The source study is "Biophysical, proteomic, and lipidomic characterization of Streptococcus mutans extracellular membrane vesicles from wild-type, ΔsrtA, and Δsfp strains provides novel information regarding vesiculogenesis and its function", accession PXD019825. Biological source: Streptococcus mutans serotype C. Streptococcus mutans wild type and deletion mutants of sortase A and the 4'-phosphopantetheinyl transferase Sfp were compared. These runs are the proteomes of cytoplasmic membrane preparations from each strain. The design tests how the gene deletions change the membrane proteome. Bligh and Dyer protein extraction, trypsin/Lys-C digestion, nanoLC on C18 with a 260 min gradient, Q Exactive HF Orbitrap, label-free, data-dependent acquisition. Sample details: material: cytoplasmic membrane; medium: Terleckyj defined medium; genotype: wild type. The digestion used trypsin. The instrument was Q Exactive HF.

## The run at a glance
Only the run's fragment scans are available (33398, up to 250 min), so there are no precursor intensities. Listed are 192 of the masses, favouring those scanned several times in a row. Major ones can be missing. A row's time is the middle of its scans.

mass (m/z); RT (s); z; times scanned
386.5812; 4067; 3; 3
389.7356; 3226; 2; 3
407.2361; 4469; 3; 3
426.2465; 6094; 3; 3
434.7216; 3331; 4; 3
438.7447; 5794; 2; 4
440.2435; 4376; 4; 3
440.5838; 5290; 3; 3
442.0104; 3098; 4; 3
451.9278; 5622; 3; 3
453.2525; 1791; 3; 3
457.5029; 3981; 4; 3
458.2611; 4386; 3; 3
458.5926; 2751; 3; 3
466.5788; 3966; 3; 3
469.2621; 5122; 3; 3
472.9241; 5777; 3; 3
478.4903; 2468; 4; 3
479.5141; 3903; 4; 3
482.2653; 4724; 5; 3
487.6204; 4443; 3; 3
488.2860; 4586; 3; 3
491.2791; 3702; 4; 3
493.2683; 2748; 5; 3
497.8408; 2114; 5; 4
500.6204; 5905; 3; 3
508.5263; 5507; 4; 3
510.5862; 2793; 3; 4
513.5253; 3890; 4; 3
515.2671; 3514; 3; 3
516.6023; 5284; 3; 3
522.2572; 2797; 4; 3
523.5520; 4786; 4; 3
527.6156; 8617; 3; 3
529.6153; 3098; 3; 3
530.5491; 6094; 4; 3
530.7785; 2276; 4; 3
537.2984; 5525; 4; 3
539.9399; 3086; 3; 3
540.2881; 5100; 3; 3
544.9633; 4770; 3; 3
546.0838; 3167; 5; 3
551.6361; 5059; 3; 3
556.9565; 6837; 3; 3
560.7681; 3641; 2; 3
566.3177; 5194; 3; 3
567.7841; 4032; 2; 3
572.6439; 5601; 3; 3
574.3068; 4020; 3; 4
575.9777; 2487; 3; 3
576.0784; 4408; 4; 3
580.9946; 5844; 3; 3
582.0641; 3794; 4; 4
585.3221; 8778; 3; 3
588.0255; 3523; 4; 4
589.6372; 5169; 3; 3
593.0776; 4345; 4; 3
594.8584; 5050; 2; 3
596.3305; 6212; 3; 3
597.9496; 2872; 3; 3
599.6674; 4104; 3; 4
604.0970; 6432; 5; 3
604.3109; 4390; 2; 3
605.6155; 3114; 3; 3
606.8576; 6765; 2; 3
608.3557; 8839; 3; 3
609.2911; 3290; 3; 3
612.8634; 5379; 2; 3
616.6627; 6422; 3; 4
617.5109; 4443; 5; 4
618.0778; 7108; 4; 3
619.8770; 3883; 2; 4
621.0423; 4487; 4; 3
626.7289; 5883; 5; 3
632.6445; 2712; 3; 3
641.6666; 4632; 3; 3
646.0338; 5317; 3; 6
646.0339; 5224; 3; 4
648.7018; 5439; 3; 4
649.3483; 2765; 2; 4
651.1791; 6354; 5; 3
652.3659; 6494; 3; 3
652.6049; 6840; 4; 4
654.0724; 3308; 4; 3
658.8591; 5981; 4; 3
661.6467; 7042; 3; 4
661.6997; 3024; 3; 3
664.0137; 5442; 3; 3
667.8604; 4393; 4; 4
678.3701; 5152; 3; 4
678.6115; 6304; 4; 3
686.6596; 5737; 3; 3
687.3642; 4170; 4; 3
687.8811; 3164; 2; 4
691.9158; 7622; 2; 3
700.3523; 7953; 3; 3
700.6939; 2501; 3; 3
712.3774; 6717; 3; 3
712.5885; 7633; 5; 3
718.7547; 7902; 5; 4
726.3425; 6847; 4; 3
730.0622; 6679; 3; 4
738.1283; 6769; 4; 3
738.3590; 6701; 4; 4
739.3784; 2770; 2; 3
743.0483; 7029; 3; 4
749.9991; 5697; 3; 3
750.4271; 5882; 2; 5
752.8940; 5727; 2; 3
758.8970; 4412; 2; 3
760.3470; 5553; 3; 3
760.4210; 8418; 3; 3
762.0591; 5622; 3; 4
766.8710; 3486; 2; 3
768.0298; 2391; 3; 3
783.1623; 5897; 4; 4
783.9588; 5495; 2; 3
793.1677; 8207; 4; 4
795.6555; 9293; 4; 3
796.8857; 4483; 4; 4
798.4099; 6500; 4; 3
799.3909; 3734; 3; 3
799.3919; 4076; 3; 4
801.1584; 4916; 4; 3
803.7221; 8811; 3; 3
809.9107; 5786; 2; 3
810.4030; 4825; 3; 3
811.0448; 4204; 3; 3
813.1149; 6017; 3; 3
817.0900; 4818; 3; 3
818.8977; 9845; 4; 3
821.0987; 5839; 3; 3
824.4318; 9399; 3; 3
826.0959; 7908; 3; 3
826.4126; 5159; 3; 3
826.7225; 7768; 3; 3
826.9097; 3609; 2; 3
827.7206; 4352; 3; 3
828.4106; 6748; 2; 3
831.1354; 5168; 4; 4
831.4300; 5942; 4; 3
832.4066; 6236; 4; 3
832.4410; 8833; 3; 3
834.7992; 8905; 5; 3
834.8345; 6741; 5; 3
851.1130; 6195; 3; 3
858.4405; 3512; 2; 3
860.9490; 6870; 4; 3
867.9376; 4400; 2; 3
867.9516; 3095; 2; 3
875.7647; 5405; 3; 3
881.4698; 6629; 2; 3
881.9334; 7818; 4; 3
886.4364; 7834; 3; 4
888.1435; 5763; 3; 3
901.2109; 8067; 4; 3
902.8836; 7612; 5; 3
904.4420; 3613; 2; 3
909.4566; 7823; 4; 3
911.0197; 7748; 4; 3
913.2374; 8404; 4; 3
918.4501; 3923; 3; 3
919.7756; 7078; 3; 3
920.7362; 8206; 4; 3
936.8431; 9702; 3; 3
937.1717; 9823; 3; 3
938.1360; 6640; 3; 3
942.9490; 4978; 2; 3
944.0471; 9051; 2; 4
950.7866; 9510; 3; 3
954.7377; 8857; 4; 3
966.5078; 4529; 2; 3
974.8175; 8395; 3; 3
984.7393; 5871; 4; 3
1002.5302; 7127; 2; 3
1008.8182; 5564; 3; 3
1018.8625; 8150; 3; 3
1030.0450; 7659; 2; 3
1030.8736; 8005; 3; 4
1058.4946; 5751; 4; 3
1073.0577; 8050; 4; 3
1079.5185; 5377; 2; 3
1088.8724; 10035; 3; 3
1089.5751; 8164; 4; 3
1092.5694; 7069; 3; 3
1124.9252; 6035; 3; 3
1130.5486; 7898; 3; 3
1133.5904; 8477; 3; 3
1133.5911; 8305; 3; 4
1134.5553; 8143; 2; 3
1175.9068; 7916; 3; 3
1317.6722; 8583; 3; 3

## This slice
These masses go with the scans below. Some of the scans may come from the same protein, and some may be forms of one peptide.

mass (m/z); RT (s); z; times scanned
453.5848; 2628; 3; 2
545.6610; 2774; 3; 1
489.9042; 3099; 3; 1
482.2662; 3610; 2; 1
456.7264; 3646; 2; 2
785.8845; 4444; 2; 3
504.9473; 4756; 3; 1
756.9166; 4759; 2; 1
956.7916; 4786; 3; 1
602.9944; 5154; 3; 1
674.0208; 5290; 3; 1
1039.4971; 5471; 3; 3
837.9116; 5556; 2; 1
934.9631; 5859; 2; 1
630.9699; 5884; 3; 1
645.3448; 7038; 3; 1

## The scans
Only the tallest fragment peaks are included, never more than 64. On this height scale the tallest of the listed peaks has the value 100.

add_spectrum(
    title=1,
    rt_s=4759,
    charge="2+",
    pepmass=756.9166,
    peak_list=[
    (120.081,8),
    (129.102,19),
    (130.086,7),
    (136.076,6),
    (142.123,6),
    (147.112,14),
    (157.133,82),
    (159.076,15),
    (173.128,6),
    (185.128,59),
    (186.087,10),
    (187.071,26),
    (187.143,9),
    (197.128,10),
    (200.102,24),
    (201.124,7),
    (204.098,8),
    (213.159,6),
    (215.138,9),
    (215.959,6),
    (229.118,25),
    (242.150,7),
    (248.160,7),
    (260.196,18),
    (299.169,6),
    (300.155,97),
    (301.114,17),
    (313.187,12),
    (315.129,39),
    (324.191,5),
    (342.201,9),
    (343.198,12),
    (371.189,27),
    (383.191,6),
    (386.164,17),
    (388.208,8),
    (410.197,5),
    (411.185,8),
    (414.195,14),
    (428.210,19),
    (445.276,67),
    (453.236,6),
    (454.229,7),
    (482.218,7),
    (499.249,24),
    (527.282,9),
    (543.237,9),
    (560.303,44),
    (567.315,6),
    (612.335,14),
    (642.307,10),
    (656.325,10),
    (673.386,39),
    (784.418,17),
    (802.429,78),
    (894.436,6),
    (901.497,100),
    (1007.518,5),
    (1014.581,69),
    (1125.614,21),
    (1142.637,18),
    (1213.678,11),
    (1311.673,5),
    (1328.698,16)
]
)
Fragment assignments: {"147.112": "y1 +K", "260.196": "y2 +L", "445.276": "y4 +GQ", "560.303": "y5 +D", "673.386": "y6 +I", "802.429": "y7 +E", "901.497": "y8 +V", "1014.581": "y9 +L", "1142.637": "y10 +Q", "1213.678": "y11 +A", "1328.698": "y12 +D", "185.128": "b2 +AL", "300.155": "b3 +D", "371.189": "b4 +A", "499.249": "b5 +Q", "612.335": "b6 +L", "129.102": "y1-H2O", "130.086": "y1-NH3", "784.418": "y7-H2O", "1125.614": "y10-NH3", "1311.673": "y12-NH3", "482.218": "b5-NH3", "157.133": "a2", "343.198": "a4", "159.076": "DA-CO internal", "186.087": "GQ internal", "187.071": "DA internal", "200.102": "AQ internal", "201.124": "LD-CO internal", "213.159": "LV internal", "229.118": "LD internal", "242.150": "QL internal", "299.169": "GQL internal", "301.114": "DGQ internal", "313.187": "AQL internal", "315.129": "DAQ internal", "324.191": "LVE-H2O internal", "342.201": "LVE internal", "414.195": "IDGQ internal", "428.210": "LDAQ internal"}
Peptide call: ALDAQLVEIDGQLK, probability 0.99
Protein: Serine--tRNA ligase (serS, Q8DSB7)

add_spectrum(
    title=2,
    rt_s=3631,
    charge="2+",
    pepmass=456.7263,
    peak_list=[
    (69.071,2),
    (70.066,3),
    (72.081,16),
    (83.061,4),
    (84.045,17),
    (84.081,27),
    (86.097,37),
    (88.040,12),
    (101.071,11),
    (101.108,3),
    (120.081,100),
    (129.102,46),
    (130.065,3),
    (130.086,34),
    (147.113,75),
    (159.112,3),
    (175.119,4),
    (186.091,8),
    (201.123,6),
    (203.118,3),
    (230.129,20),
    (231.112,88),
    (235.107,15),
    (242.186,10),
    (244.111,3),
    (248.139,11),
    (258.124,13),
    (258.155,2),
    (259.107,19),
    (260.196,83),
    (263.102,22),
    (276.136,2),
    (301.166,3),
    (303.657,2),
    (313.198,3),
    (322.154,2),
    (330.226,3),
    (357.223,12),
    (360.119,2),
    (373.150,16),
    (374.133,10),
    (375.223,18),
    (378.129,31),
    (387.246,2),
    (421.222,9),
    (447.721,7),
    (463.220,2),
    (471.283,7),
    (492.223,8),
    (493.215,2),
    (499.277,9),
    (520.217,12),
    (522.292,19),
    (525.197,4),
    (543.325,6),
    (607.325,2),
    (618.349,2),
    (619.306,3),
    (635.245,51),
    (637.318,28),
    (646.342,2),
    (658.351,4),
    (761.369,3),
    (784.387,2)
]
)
Fragment assignments: {"147.113": "y1 +K", "260.196": "y2 +I", "375.223": "y3 +D", "522.292": "y4 +F", "637.318": "y5 +D", "784.387": "y6 +F", "276.136": "b2 +QF", "129.102": "y1-H2O", "130.086": "y1-NH3", "242.186": "y2-H2O", "619.306": "y5-H2O", "258.124": "b2-H2O", "259.107": "b2-NH3", "373.150": "b3-H2O", "374.133": "b3-NH3", "520.217": "b4-H2O", "635.245": "b5-H2O", "101.071": "a1", "248.139": "a2", "447.721": "parent-H2O^2", "235.107": "FD-CO internal", "263.102": "FD internal", "378.129": "DFD internal", "525.197": "FDFD internal", "84.045": "immonium Q-NH3", "84.081": "immonium K-NH3", "86.097": "immonium L/I", "88.040": "immonium D", "101.108": "immonium K", "120.081": "immonium F"}
Peptide call: QFDFDIK, probability 0.99
Protein: Serine--tRNA ligase (serS, Q8DSB7)

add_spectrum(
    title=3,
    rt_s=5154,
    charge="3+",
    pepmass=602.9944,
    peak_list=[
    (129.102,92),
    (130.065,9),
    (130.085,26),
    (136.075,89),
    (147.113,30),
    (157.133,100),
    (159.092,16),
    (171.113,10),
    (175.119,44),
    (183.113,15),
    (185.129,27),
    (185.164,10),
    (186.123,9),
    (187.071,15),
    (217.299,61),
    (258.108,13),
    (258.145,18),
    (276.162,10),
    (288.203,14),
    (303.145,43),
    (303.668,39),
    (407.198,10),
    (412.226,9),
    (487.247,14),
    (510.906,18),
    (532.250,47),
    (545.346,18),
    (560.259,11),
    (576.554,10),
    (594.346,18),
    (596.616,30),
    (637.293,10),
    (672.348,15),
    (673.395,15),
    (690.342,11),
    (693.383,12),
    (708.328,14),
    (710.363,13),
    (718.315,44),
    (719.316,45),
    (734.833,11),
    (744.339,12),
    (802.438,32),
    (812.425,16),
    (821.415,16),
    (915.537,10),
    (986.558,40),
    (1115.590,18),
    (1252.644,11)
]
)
Fragment assignments: {"175.119": "y1 +R", "276.162": "y2 +T", "545.346": "y5 +GLV", "673.395": "y6 +Q", "802.438": "y7 +E", "915.537": "y8 +I", "986.558": "y9 +A", "1115.590": "y10 +E", "1252.644": "y11 +H", "185.129": "b2 +AL", "821.415": "b8", "157.133": "a2", "258.108": "GEA internal"}
Peptide call: ALGEAIHEAIEQGLVTR, probability 0.99
Protein: Oxidoreductase, aldo/keto reductase family (SMU_679, Q8DV37)

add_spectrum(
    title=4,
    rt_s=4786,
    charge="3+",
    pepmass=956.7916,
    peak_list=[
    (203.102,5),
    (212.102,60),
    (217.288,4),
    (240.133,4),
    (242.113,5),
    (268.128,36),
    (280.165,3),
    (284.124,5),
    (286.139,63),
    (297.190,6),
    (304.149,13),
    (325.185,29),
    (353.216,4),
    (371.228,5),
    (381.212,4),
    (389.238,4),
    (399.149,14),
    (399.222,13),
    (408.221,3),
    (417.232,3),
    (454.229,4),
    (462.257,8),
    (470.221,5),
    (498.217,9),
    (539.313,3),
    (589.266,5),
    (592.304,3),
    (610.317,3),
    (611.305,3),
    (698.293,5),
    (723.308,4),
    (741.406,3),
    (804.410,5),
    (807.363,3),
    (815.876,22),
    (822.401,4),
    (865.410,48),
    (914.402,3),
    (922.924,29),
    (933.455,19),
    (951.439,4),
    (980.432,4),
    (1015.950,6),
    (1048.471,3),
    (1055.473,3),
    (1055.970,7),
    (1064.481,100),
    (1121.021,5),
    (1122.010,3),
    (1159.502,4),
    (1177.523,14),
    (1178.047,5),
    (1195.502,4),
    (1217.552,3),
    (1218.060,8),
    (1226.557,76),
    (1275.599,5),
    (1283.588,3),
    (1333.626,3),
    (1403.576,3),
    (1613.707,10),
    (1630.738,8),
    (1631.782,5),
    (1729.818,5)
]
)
Fragment assignments: {"462.257": "y3 +MRR", "804.410": "y6 +NVE", "933.455": "y7 +E", "1048.471": "y8 +D", "1177.523": "y9 +E", "589.266": "y9^2", "1630.738": "y14", "815.876": "y14^2", "1729.818": "y15 +V", "865.410": "y15^2", "922.924": "y16^2 +D", "980.432": "y17^2 +D", "1015.950": "y18^2 +A", "1064.481": "y19^2 +P", "1121.021": "y20^2 +I", "1178.047": "y21^2 +N", "1226.557": "y22^2 +P", "1333.626": "y24^2 +TL", "203.102": "b2 +TT", "304.149": "b3 +T", "417.232": "b4 +L", "741.406": "b7 +PNI", "1159.502": "y9-H2O", "1403.576": "y12-NH3", "1613.707": "y14-NH3", "807.363": "y14-NH3^2", "914.402": "y16-NH3^2", "1055.473": "y19-H2O^2", "1055.970": "y19-NH3^2", "1217.552": "y22-H2O^2", "1218.060": "y22-NH3^2", "286.139": "b3-H2O", "399.222": "b4-H2O", "610.317": "b6-H2O", "611.305": "b6-NH3", "389.238": "a4", "212.102": "PN internal", "284.124": "PAD internal", "325.185": "LPN internal", "399.149": "PADD internal", "454.229": "PLGAD internal", "498.217": "PADDV internal"}
Peptide call: TTTLPNIPADDVPLGADEDENVEMRR, probability 0.99
Protein: Serine--tRNA ligase (serS, Q8DSB7)

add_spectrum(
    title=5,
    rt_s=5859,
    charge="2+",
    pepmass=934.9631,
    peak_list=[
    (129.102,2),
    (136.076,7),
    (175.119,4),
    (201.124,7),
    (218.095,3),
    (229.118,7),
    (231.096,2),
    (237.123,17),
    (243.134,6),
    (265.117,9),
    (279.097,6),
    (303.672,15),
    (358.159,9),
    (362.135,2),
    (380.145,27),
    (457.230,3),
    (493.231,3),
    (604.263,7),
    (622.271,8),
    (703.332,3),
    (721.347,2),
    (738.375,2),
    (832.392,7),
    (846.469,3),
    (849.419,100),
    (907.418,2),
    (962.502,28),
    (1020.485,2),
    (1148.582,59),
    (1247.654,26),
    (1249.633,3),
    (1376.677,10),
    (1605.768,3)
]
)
Fragment assignments: {"175.119": "y1 +R", "849.419": "y7", "962.502": "y8 +I", "1148.582": "y9 +W", "1247.654": "y10 +V", "1376.677": "y11 +E", "265.117": "b2 +TY", "380.145": "b3 +D", "493.231": "b4 +L", "622.271": "b5 +E", "721.347": "b6 +V", "907.418": "b7 +W", "832.392": "y7-NH3", "362.135": "b3-H2O", "604.263": "b5-H2O", "703.332": "b6-H2O", "237.123": "a2", "201.124": "DL-CO internal", "229.118": "DL internal", "243.134": "LE internal", "279.097": "YD internal", "358.159": "DLE internal", "457.230": "DLEV internal", "136.076": "immonium Y"}
Peptide call: TYDLEVWIPAQNTYR, probability 0.99
Protein: Serine--tRNA ligase (serS, Q8DSB7)

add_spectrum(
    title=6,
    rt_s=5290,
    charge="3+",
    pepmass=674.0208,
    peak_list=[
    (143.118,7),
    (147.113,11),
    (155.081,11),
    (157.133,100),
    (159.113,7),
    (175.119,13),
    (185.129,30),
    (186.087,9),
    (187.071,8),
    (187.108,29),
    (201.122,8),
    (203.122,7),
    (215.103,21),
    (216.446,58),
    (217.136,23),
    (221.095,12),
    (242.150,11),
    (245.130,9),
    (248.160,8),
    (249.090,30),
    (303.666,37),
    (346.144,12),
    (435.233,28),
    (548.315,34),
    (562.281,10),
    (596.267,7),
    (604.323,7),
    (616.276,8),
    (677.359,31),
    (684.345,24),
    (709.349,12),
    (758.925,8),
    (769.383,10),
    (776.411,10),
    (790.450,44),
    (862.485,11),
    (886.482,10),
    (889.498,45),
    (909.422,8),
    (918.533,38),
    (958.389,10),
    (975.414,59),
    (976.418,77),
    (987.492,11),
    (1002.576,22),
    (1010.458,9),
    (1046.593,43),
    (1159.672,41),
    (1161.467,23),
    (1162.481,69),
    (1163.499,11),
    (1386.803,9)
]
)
Fragment assignments: {"175.119": "y1 +R", "435.233": "y3 +PY", "548.315": "y4 +L", "677.359": "y5 +E", "790.450": "y6 +L", "918.533": "y7 +K", "1046.593": "y8 +Q", "1159.672": "y9 +L", "1386.803": "y11 +NI", "886.482": "y15^2", "249.090": "b2 +M(ox)T", "221.095": "a2"}
Peptide call: M(ox)TANAENILQKLELPYR, probability 0.99
Protein: Serine--tRNA ligase (serS, Q8DSB7)
Probable second peptide in the scan: DVMLLDLQATTK [z=2] - y1 147.113, b2 215.103, y2 248.160, b3 346.144, y7 776.411, y8 889.498, y9 1002.576

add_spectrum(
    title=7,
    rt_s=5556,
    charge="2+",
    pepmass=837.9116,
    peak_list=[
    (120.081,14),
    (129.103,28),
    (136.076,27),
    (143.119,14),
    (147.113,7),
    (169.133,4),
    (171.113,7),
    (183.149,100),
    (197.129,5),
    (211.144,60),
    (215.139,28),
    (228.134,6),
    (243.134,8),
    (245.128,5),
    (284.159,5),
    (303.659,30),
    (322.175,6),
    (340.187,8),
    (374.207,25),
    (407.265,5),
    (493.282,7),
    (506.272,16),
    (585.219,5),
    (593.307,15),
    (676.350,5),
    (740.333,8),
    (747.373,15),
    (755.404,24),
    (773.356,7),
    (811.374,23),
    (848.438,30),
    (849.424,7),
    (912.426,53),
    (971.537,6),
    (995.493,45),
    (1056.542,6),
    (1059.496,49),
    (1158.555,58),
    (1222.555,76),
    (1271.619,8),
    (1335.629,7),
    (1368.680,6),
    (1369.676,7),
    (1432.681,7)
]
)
Fragment assignments: {"506.272": "y4", "593.307": "y5 +S", "740.333": "y6 +M(ox)", "811.374": "y7 +A", "912.426": "y8 +T", "1059.496": "y9 +F", "1222.555": "y10 +Y", "1335.629": "y11 +I", "1432.681": "y12 +P", "243.134": "b2 +EL", "340.187": "b3 +P", "747.373": "y7-CH4SO", "995.493": "y9-CH4SO", "1158.555": "y10-CH4SO", "322.175": "b3-H2O", "215.139": "a2", "374.207": "PIY internal", "120.081": "immonium F", "136.076": "immonium Y"}
Peptide call: ELPIYFTAM(ox)SPSFR, probability 0.99
Protein: Serine--tRNA ligase (serS, Q8DSB7)

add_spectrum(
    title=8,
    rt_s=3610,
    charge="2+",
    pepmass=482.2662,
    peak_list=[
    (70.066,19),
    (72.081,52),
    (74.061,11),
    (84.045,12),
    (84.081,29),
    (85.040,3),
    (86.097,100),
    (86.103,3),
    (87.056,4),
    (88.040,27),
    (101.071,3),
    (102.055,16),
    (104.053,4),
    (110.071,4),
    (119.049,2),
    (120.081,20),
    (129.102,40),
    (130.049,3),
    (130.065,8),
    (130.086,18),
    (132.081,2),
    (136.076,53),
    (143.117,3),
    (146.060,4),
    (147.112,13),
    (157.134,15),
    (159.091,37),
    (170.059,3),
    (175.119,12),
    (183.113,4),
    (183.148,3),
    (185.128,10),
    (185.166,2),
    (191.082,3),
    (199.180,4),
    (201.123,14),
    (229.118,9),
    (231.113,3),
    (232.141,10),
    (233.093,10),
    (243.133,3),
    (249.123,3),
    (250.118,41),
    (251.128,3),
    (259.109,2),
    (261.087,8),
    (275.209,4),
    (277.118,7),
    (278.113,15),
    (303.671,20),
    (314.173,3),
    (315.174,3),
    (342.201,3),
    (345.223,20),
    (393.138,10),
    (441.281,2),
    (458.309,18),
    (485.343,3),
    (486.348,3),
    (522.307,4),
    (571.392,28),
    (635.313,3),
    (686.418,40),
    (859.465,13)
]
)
Fragment assignments: {"175.119": "y1 +R", "232.141": "y2 +G", "345.223": "y3 +I", "458.309": "y4 +L", "571.392": "y5 +L", "686.418": "y6 +D", "278.113": "b2 +NY", "393.138": "b3 +D", "441.281": "y4-NH3", "261.087": "b2-NH3", "87.056": "a1", "250.118": "a2", "201.123": "DL-CO internal", "229.118": "DL internal", "342.201": "DLL internal", "86.097": "immonium L/I", "88.040": "immonium D", "136.076": "immonium Y"}
Peptide call: NYDLLIGR, probability 0.99
Protein: LTA synthase family protein (IGS65_003970, A0AAX1K4I7)

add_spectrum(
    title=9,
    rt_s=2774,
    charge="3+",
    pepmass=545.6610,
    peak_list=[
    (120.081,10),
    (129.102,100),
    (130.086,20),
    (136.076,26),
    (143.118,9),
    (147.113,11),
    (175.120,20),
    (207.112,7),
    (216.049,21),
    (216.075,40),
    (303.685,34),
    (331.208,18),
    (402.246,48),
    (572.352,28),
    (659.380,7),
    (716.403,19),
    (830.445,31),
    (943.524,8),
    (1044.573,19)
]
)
Fragment assignments: {"175.120": "y1 +R", "331.208": "y3 +VG", "402.246": "y4 +A", "572.352": "y6 +GL", "659.380": "y7 +S", "716.403": "y8 +G", "830.445": "y9 +N", "943.524": "y10 +L", "1044.573": "y11 +T"}
Peptide call: VKLLHTLNGSGLAVGR, probability 0.98
Protein: Serine--tRNA ligase (serS, Q8DSB7)

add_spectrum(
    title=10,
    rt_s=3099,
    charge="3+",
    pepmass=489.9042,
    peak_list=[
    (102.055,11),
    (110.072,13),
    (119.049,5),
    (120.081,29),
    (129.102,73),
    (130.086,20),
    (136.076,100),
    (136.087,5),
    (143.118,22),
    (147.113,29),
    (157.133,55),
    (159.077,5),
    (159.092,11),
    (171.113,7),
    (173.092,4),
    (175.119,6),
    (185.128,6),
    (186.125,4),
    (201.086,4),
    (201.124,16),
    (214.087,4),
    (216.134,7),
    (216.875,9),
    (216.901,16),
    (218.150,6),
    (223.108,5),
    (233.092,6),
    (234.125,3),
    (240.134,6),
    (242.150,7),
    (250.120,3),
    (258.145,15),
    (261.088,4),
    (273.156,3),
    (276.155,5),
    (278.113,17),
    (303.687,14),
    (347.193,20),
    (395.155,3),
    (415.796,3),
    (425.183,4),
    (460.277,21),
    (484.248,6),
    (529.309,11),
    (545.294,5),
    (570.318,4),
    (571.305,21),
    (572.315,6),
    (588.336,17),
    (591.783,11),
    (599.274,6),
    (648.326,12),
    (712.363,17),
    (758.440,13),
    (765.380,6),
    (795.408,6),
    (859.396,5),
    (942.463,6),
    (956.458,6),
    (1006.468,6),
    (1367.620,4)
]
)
Fragment assignments: {"147.113": "y1 +K", "218.150": "y2 +A", "484.248": "y4 +EH", "599.274": "y5 +D", "712.363": "y6 +L", "859.396": "y7 +M(ox)", "1006.468": "y8 +F", "185.128": "b2 +AI", "129.102": "y1-H2O", "130.086": "y1-NH3", "201.124": "y2-NH3", "942.463": "y8-CH4SO", "157.133": "a2", "250.120": "YN-CO internal", "278.113": "YN internal", "425.183": "YNF internal", "102.055": "immonium E", "110.072": "immonium H", "120.081": "immonium F", "136.076": "immonium Y"}
Peptide call: AIYNFM(ox)LDEHAK, probability 0.98
Protein: Serine--tRNA ligase (serS, Q8DSB7)
Probable second peptide in the scan: SKLSEYGLQLAEK [z=3] - b2 216.134, y2 276.155, y3 347.193, y4 460.277, b5 545.294, y5 588.336, y7 758.440, b7 765.380

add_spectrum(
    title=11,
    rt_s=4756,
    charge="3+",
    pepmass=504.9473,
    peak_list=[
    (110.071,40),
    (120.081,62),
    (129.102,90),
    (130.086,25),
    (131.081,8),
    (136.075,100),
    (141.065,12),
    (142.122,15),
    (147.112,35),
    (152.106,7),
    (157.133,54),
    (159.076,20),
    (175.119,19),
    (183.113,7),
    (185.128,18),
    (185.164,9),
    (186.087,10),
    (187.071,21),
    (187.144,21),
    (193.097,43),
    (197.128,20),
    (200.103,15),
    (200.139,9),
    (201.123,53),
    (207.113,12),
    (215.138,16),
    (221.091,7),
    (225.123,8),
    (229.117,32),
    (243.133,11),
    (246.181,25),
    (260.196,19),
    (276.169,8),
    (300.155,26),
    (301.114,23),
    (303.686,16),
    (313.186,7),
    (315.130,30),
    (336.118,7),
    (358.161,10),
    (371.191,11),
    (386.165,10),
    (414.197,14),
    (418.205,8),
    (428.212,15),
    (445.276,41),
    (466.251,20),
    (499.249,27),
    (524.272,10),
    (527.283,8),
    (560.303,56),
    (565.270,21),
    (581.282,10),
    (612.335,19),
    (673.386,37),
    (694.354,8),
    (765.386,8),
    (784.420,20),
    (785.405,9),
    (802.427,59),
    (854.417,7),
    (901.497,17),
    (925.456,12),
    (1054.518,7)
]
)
Same neutral mass as scan 1, in a different charge state and at about the same time. The peaks in common include that scan's b6, y1, y2, y4, y5, y6, y7 and y8.
Fragment assignments: {"147.112": "y1 +K", "260.196": "y2 +L", "445.276": "y4 +GQ", "560.303": "y5 +D", "673.386": "y6 +I", "802.427": "y7 +E", "901.497": "y8 +V", "185.128": "b2 +AL", "300.155": "b3 +D", "371.191": "b4 +A", "499.249": "b5 +Q", "612.335": "b6 +L", "129.102": "y1-H2O", "130.086": "y1-NH3", "784.420": "y7-H2O", "785.405": "y7-NH3", "157.133": "a2", "301.114": "DGQ internal", "313.186": "AQL internal", "315.130": "DAQ internal", "358.161": "EID internal", "414.197": "IDGQ internal", "428.212": "LDAQ internal"}
Peptide call: ALDAQLVEIDGQLK, probability 0.99
Protein: Serine--tRNA ligase (serS, Q8DSB7)

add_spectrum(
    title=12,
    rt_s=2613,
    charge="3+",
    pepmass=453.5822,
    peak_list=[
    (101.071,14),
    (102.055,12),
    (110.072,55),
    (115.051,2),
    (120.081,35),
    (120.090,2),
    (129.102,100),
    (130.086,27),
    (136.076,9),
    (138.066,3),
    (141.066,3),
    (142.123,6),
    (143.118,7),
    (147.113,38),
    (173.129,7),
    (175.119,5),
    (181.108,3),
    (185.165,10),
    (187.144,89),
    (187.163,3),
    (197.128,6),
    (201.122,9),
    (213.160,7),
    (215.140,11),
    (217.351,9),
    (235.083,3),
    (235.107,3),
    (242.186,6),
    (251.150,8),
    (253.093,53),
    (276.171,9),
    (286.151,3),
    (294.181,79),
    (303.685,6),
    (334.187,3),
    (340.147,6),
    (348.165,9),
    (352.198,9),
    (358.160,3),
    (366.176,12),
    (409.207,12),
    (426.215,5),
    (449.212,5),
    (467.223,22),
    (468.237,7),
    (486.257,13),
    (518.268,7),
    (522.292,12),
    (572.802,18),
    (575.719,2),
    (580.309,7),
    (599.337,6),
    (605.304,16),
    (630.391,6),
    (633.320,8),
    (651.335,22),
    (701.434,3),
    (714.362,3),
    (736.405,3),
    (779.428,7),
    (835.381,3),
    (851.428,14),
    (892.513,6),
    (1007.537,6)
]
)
Fragment assignments: {"147.113": "y1 +K", "294.181": "y2 +F", "409.207": "y3 +D", "522.292": "y4 +L", "651.335": "y5 +E", "779.428": "y6 +K", "892.513": "y7 +L", "1007.537": "y8 +D", "572.802": "y9^2 +H", "215.140": "b2 +TL", "352.198": "b3 +H", "467.223": "b4 +D", "580.309": "b5 +L", "129.102": "y1-H2O", "130.086": "y1-NH3", "276.171": "y2-H2O", "633.320": "y5-H2O", "197.128": "b2-H2O", "334.187": "b3-H2O", "449.212": "b4-H2O", "187.144": "a2", "242.186": "LK internal", "251.150": "LH internal", "253.093": "HD internal", "358.160": "ELD internal", "366.176": "LHD internal", "486.257": "DLKE internal", "102.055": "immonium E", "110.072": "immonium H", "120.081": "immonium F"}
Peptide call: TLHDLKELDFK, probability 0.99
Protein: Serine--tRNA ligase (serS, Q8DSB7)

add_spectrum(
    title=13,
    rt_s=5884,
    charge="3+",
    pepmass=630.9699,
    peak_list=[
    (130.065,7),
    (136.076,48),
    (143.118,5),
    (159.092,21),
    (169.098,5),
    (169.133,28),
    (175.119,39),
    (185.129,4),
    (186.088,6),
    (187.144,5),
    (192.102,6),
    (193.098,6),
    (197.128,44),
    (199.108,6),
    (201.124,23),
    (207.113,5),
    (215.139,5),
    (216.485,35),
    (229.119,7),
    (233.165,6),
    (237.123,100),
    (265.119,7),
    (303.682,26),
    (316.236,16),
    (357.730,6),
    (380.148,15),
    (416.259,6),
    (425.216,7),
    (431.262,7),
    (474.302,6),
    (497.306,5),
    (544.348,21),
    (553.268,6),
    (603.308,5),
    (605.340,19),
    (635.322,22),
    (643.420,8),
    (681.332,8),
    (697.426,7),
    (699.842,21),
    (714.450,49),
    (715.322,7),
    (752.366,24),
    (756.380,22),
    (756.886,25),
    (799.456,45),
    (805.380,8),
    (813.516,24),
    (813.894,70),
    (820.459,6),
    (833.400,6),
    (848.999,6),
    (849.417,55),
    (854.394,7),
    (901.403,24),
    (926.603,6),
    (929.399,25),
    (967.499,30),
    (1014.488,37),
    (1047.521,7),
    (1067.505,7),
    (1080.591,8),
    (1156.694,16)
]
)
Relative to scan 5, this peptide measures about 21.98 Da heavier. Recurring here: that scan's b2, b3, y1 and y7. Shifted by that mass: that scan's b7 to 929.399.
Fragment assignments: {"175.119": "y1 +R", "553.268": "y4 +NTY", "681.332": "y5 +Q", "752.366": "y6 +A", "849.417": "y7 +P", "425.216": "y7^2", "699.842": "y11^2", "756.380": "y12^2 +L", "813.894": "y13^2 +D", "265.119": "b2 +TY", "380.148": "b3 +D", "929.399": "b7", "805.380": "y13-NH3^2", "237.123": "a2", "901.403": "a7", "169.098": "PA internal", "201.124": "DL-CO internal", "229.119": "DL internal", "136.076": "immonium Y", "159.092": "immonium W", "756.886": "y12^2 13C"}
Peptide call: TYDLEVWIPAQNTYR + a sodium ion in place of a proton (+21.982 Da) (site open), probability 0.90
Protein: Serine--tRNA ligase (serS, Q8DSB7)

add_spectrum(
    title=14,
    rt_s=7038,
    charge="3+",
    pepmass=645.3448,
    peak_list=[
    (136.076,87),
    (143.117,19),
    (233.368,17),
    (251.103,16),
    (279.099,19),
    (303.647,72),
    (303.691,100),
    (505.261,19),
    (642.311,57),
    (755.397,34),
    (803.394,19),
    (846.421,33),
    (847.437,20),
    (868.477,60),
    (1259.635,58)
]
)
Fragment assignments: {"505.261": "y4", "642.311": "y5 +H", "755.397": "y6 +L", "868.477": "y7 +L", "1259.635": "y10 +DLY", "143.117": "a2", "251.103": "DY-CO internal", "279.099": "DY internal", "136.076": "immonium Y"}
Peptide call: LGLDYLDLYLLHQAMR, probability 0.90
Protein: Oxidoreductase, aldo/keto reductase family (SMU_679, Q8DV37)

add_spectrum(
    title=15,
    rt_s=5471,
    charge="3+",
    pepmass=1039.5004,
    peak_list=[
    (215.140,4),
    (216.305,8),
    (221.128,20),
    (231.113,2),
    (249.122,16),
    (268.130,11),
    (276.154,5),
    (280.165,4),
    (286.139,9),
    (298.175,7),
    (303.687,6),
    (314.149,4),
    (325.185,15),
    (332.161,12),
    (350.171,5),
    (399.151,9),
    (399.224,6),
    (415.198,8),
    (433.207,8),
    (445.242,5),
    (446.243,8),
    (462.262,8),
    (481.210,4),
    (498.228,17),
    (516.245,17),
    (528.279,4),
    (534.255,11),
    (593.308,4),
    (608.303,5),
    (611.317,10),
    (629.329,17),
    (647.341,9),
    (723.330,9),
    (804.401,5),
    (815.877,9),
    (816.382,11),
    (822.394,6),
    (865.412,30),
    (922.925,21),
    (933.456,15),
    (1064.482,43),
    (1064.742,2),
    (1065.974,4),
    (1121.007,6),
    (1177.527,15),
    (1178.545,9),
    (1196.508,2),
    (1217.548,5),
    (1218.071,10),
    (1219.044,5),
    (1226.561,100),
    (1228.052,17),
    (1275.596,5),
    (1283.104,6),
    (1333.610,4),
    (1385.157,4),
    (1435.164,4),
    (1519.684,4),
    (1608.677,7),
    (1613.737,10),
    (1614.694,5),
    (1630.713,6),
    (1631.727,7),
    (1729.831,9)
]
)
Against scan 4, this peptide measures about 248.13 Da heavier. The peaks in common include that scan's y7, y9, y14^2, y15, y15^2, y16^2, y19^2 and y22^2.
Fragment assignments: {"462.262": "y3 +MRR", "933.456": "y7", "1177.527": "y9 +ED", "815.877": "y14^2", "1729.831": "y15 +V", "865.412": "y15^2", "922.925": "y16^2 +D", "1064.482": "y19^2 +PAD", "1226.561": "y22^2 +PNI", "1283.104": "y23^2 +L", "249.122": "b2 +TF", "350.171": "b3 +T", "1613.737": "y14-NH3", "1218.071": "y22-NH3^2", "231.113": "b2-H2O", "332.161": "b3-H2O", "433.207": "b4-H2O", "534.255": "b5-H2O", "647.341": "b6-H2O", "221.128": "a2", "215.140": "TL internal", "325.185": "LPN internal", "399.151": "PADD internal", "608.303": "PNIPAD internal", "816.382": "y14^2 13C"}
Peptide call: TFTTTLPNIPADDVPLGADEDENVEMRR, probability 0.90
Protein: Serine--tRNA ligase (serS, Q8DSB7)

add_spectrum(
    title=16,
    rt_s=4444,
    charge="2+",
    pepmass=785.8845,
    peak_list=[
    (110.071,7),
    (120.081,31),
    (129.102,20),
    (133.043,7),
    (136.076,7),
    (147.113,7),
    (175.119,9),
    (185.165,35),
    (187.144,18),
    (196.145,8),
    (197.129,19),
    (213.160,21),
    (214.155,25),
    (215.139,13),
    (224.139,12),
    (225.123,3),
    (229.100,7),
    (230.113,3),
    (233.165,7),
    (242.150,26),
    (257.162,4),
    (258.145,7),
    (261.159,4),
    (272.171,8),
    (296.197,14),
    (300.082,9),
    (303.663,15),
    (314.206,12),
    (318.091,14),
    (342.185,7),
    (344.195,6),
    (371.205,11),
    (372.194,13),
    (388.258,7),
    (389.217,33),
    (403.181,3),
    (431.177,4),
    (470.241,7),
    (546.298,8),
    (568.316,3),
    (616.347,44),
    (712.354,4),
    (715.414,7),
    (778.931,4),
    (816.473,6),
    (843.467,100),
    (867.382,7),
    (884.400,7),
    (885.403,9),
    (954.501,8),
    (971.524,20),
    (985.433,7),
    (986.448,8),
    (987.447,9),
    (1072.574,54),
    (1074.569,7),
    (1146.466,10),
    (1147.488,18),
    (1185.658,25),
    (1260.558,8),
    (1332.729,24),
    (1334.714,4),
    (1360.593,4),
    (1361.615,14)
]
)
Fragment assignments: {"147.113": "y1 +K", "213.160": "b2 +VI", "314.206": "b3 +T", "129.102": "y1-H2O", "296.197": "b3-H2O", "185.165": "a2", "120.081": "immonium F", "133.043": "immonium C(cam)"}
Peptide call: VITLC(cam)TGDMGFSAAK, probability 0.60
Protein: Serine--tRNA ligase (serS, Q8DSB7), if the peptide is right

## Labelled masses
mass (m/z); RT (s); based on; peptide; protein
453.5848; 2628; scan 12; TLHDLKELDFK; serS
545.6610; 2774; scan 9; VKLLHTLNGSGLAVGR; serS
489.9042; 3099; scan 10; AIYNFM(ox)LDEHAK; serS
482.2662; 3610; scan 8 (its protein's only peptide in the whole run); NYDLLIGR; LTA synthase family protein (A0AAX1K4I7) (rests on one peptide)
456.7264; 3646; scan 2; QFDFDIK; serS
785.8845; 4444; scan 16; VITLC(cam)TGDMGFSAAK (uncertain); serS, if the peptide is right
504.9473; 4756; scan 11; ALDAQLVEIDGQLK; serS
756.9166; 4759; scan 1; ALDAQLVEIDGQLK; serS
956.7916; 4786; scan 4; TTTLPNIPADDVPLGADEDENVEMRR; serS
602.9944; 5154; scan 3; ALGEAIHEAIEQGLVTR; Oxidoreductase, aldo/keto reductase family (Q8DV37)
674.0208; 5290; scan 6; M(ox)TANAENILQKLELPYR; serS
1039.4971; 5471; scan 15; TFTTTLPNIPADDVPLGADEDENVEMRR; serS
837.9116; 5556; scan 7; ELPIYFTAM(ox)SPSFR; serS
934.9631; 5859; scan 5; TYDLEVWIPAQNTYR; serS
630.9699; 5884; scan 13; TYDLEVWIPAQNTYR, carrying a sodium ion in place of a proton (+21.982 Da) at an undetermined site; serS
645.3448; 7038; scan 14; LGLDYLDLYLLHQAMR; Oxidoreductase, aldo/keto reductase family (Q8DV37)

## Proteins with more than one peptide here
- Scans 1, 2, 4, 5, 6, 7, 9, 10, 11, 12, 13 and 15: 10 peptides of Serine--tRNA ligase (serS, Q8DSB7). These scans cover residues 27-37, 85-126, 132-138, 176-187, 248-261, 301-317, 333-347 and 375-390 of its 426 residues. Scan 16 may belong here too.
- Scans 3 and 14: 2 peptides of Oxidoreductase, aldo/keto reductase family (SMU_679, Q8DV37). These scans cover residues 54-70 and 100-115 of its 288 residues.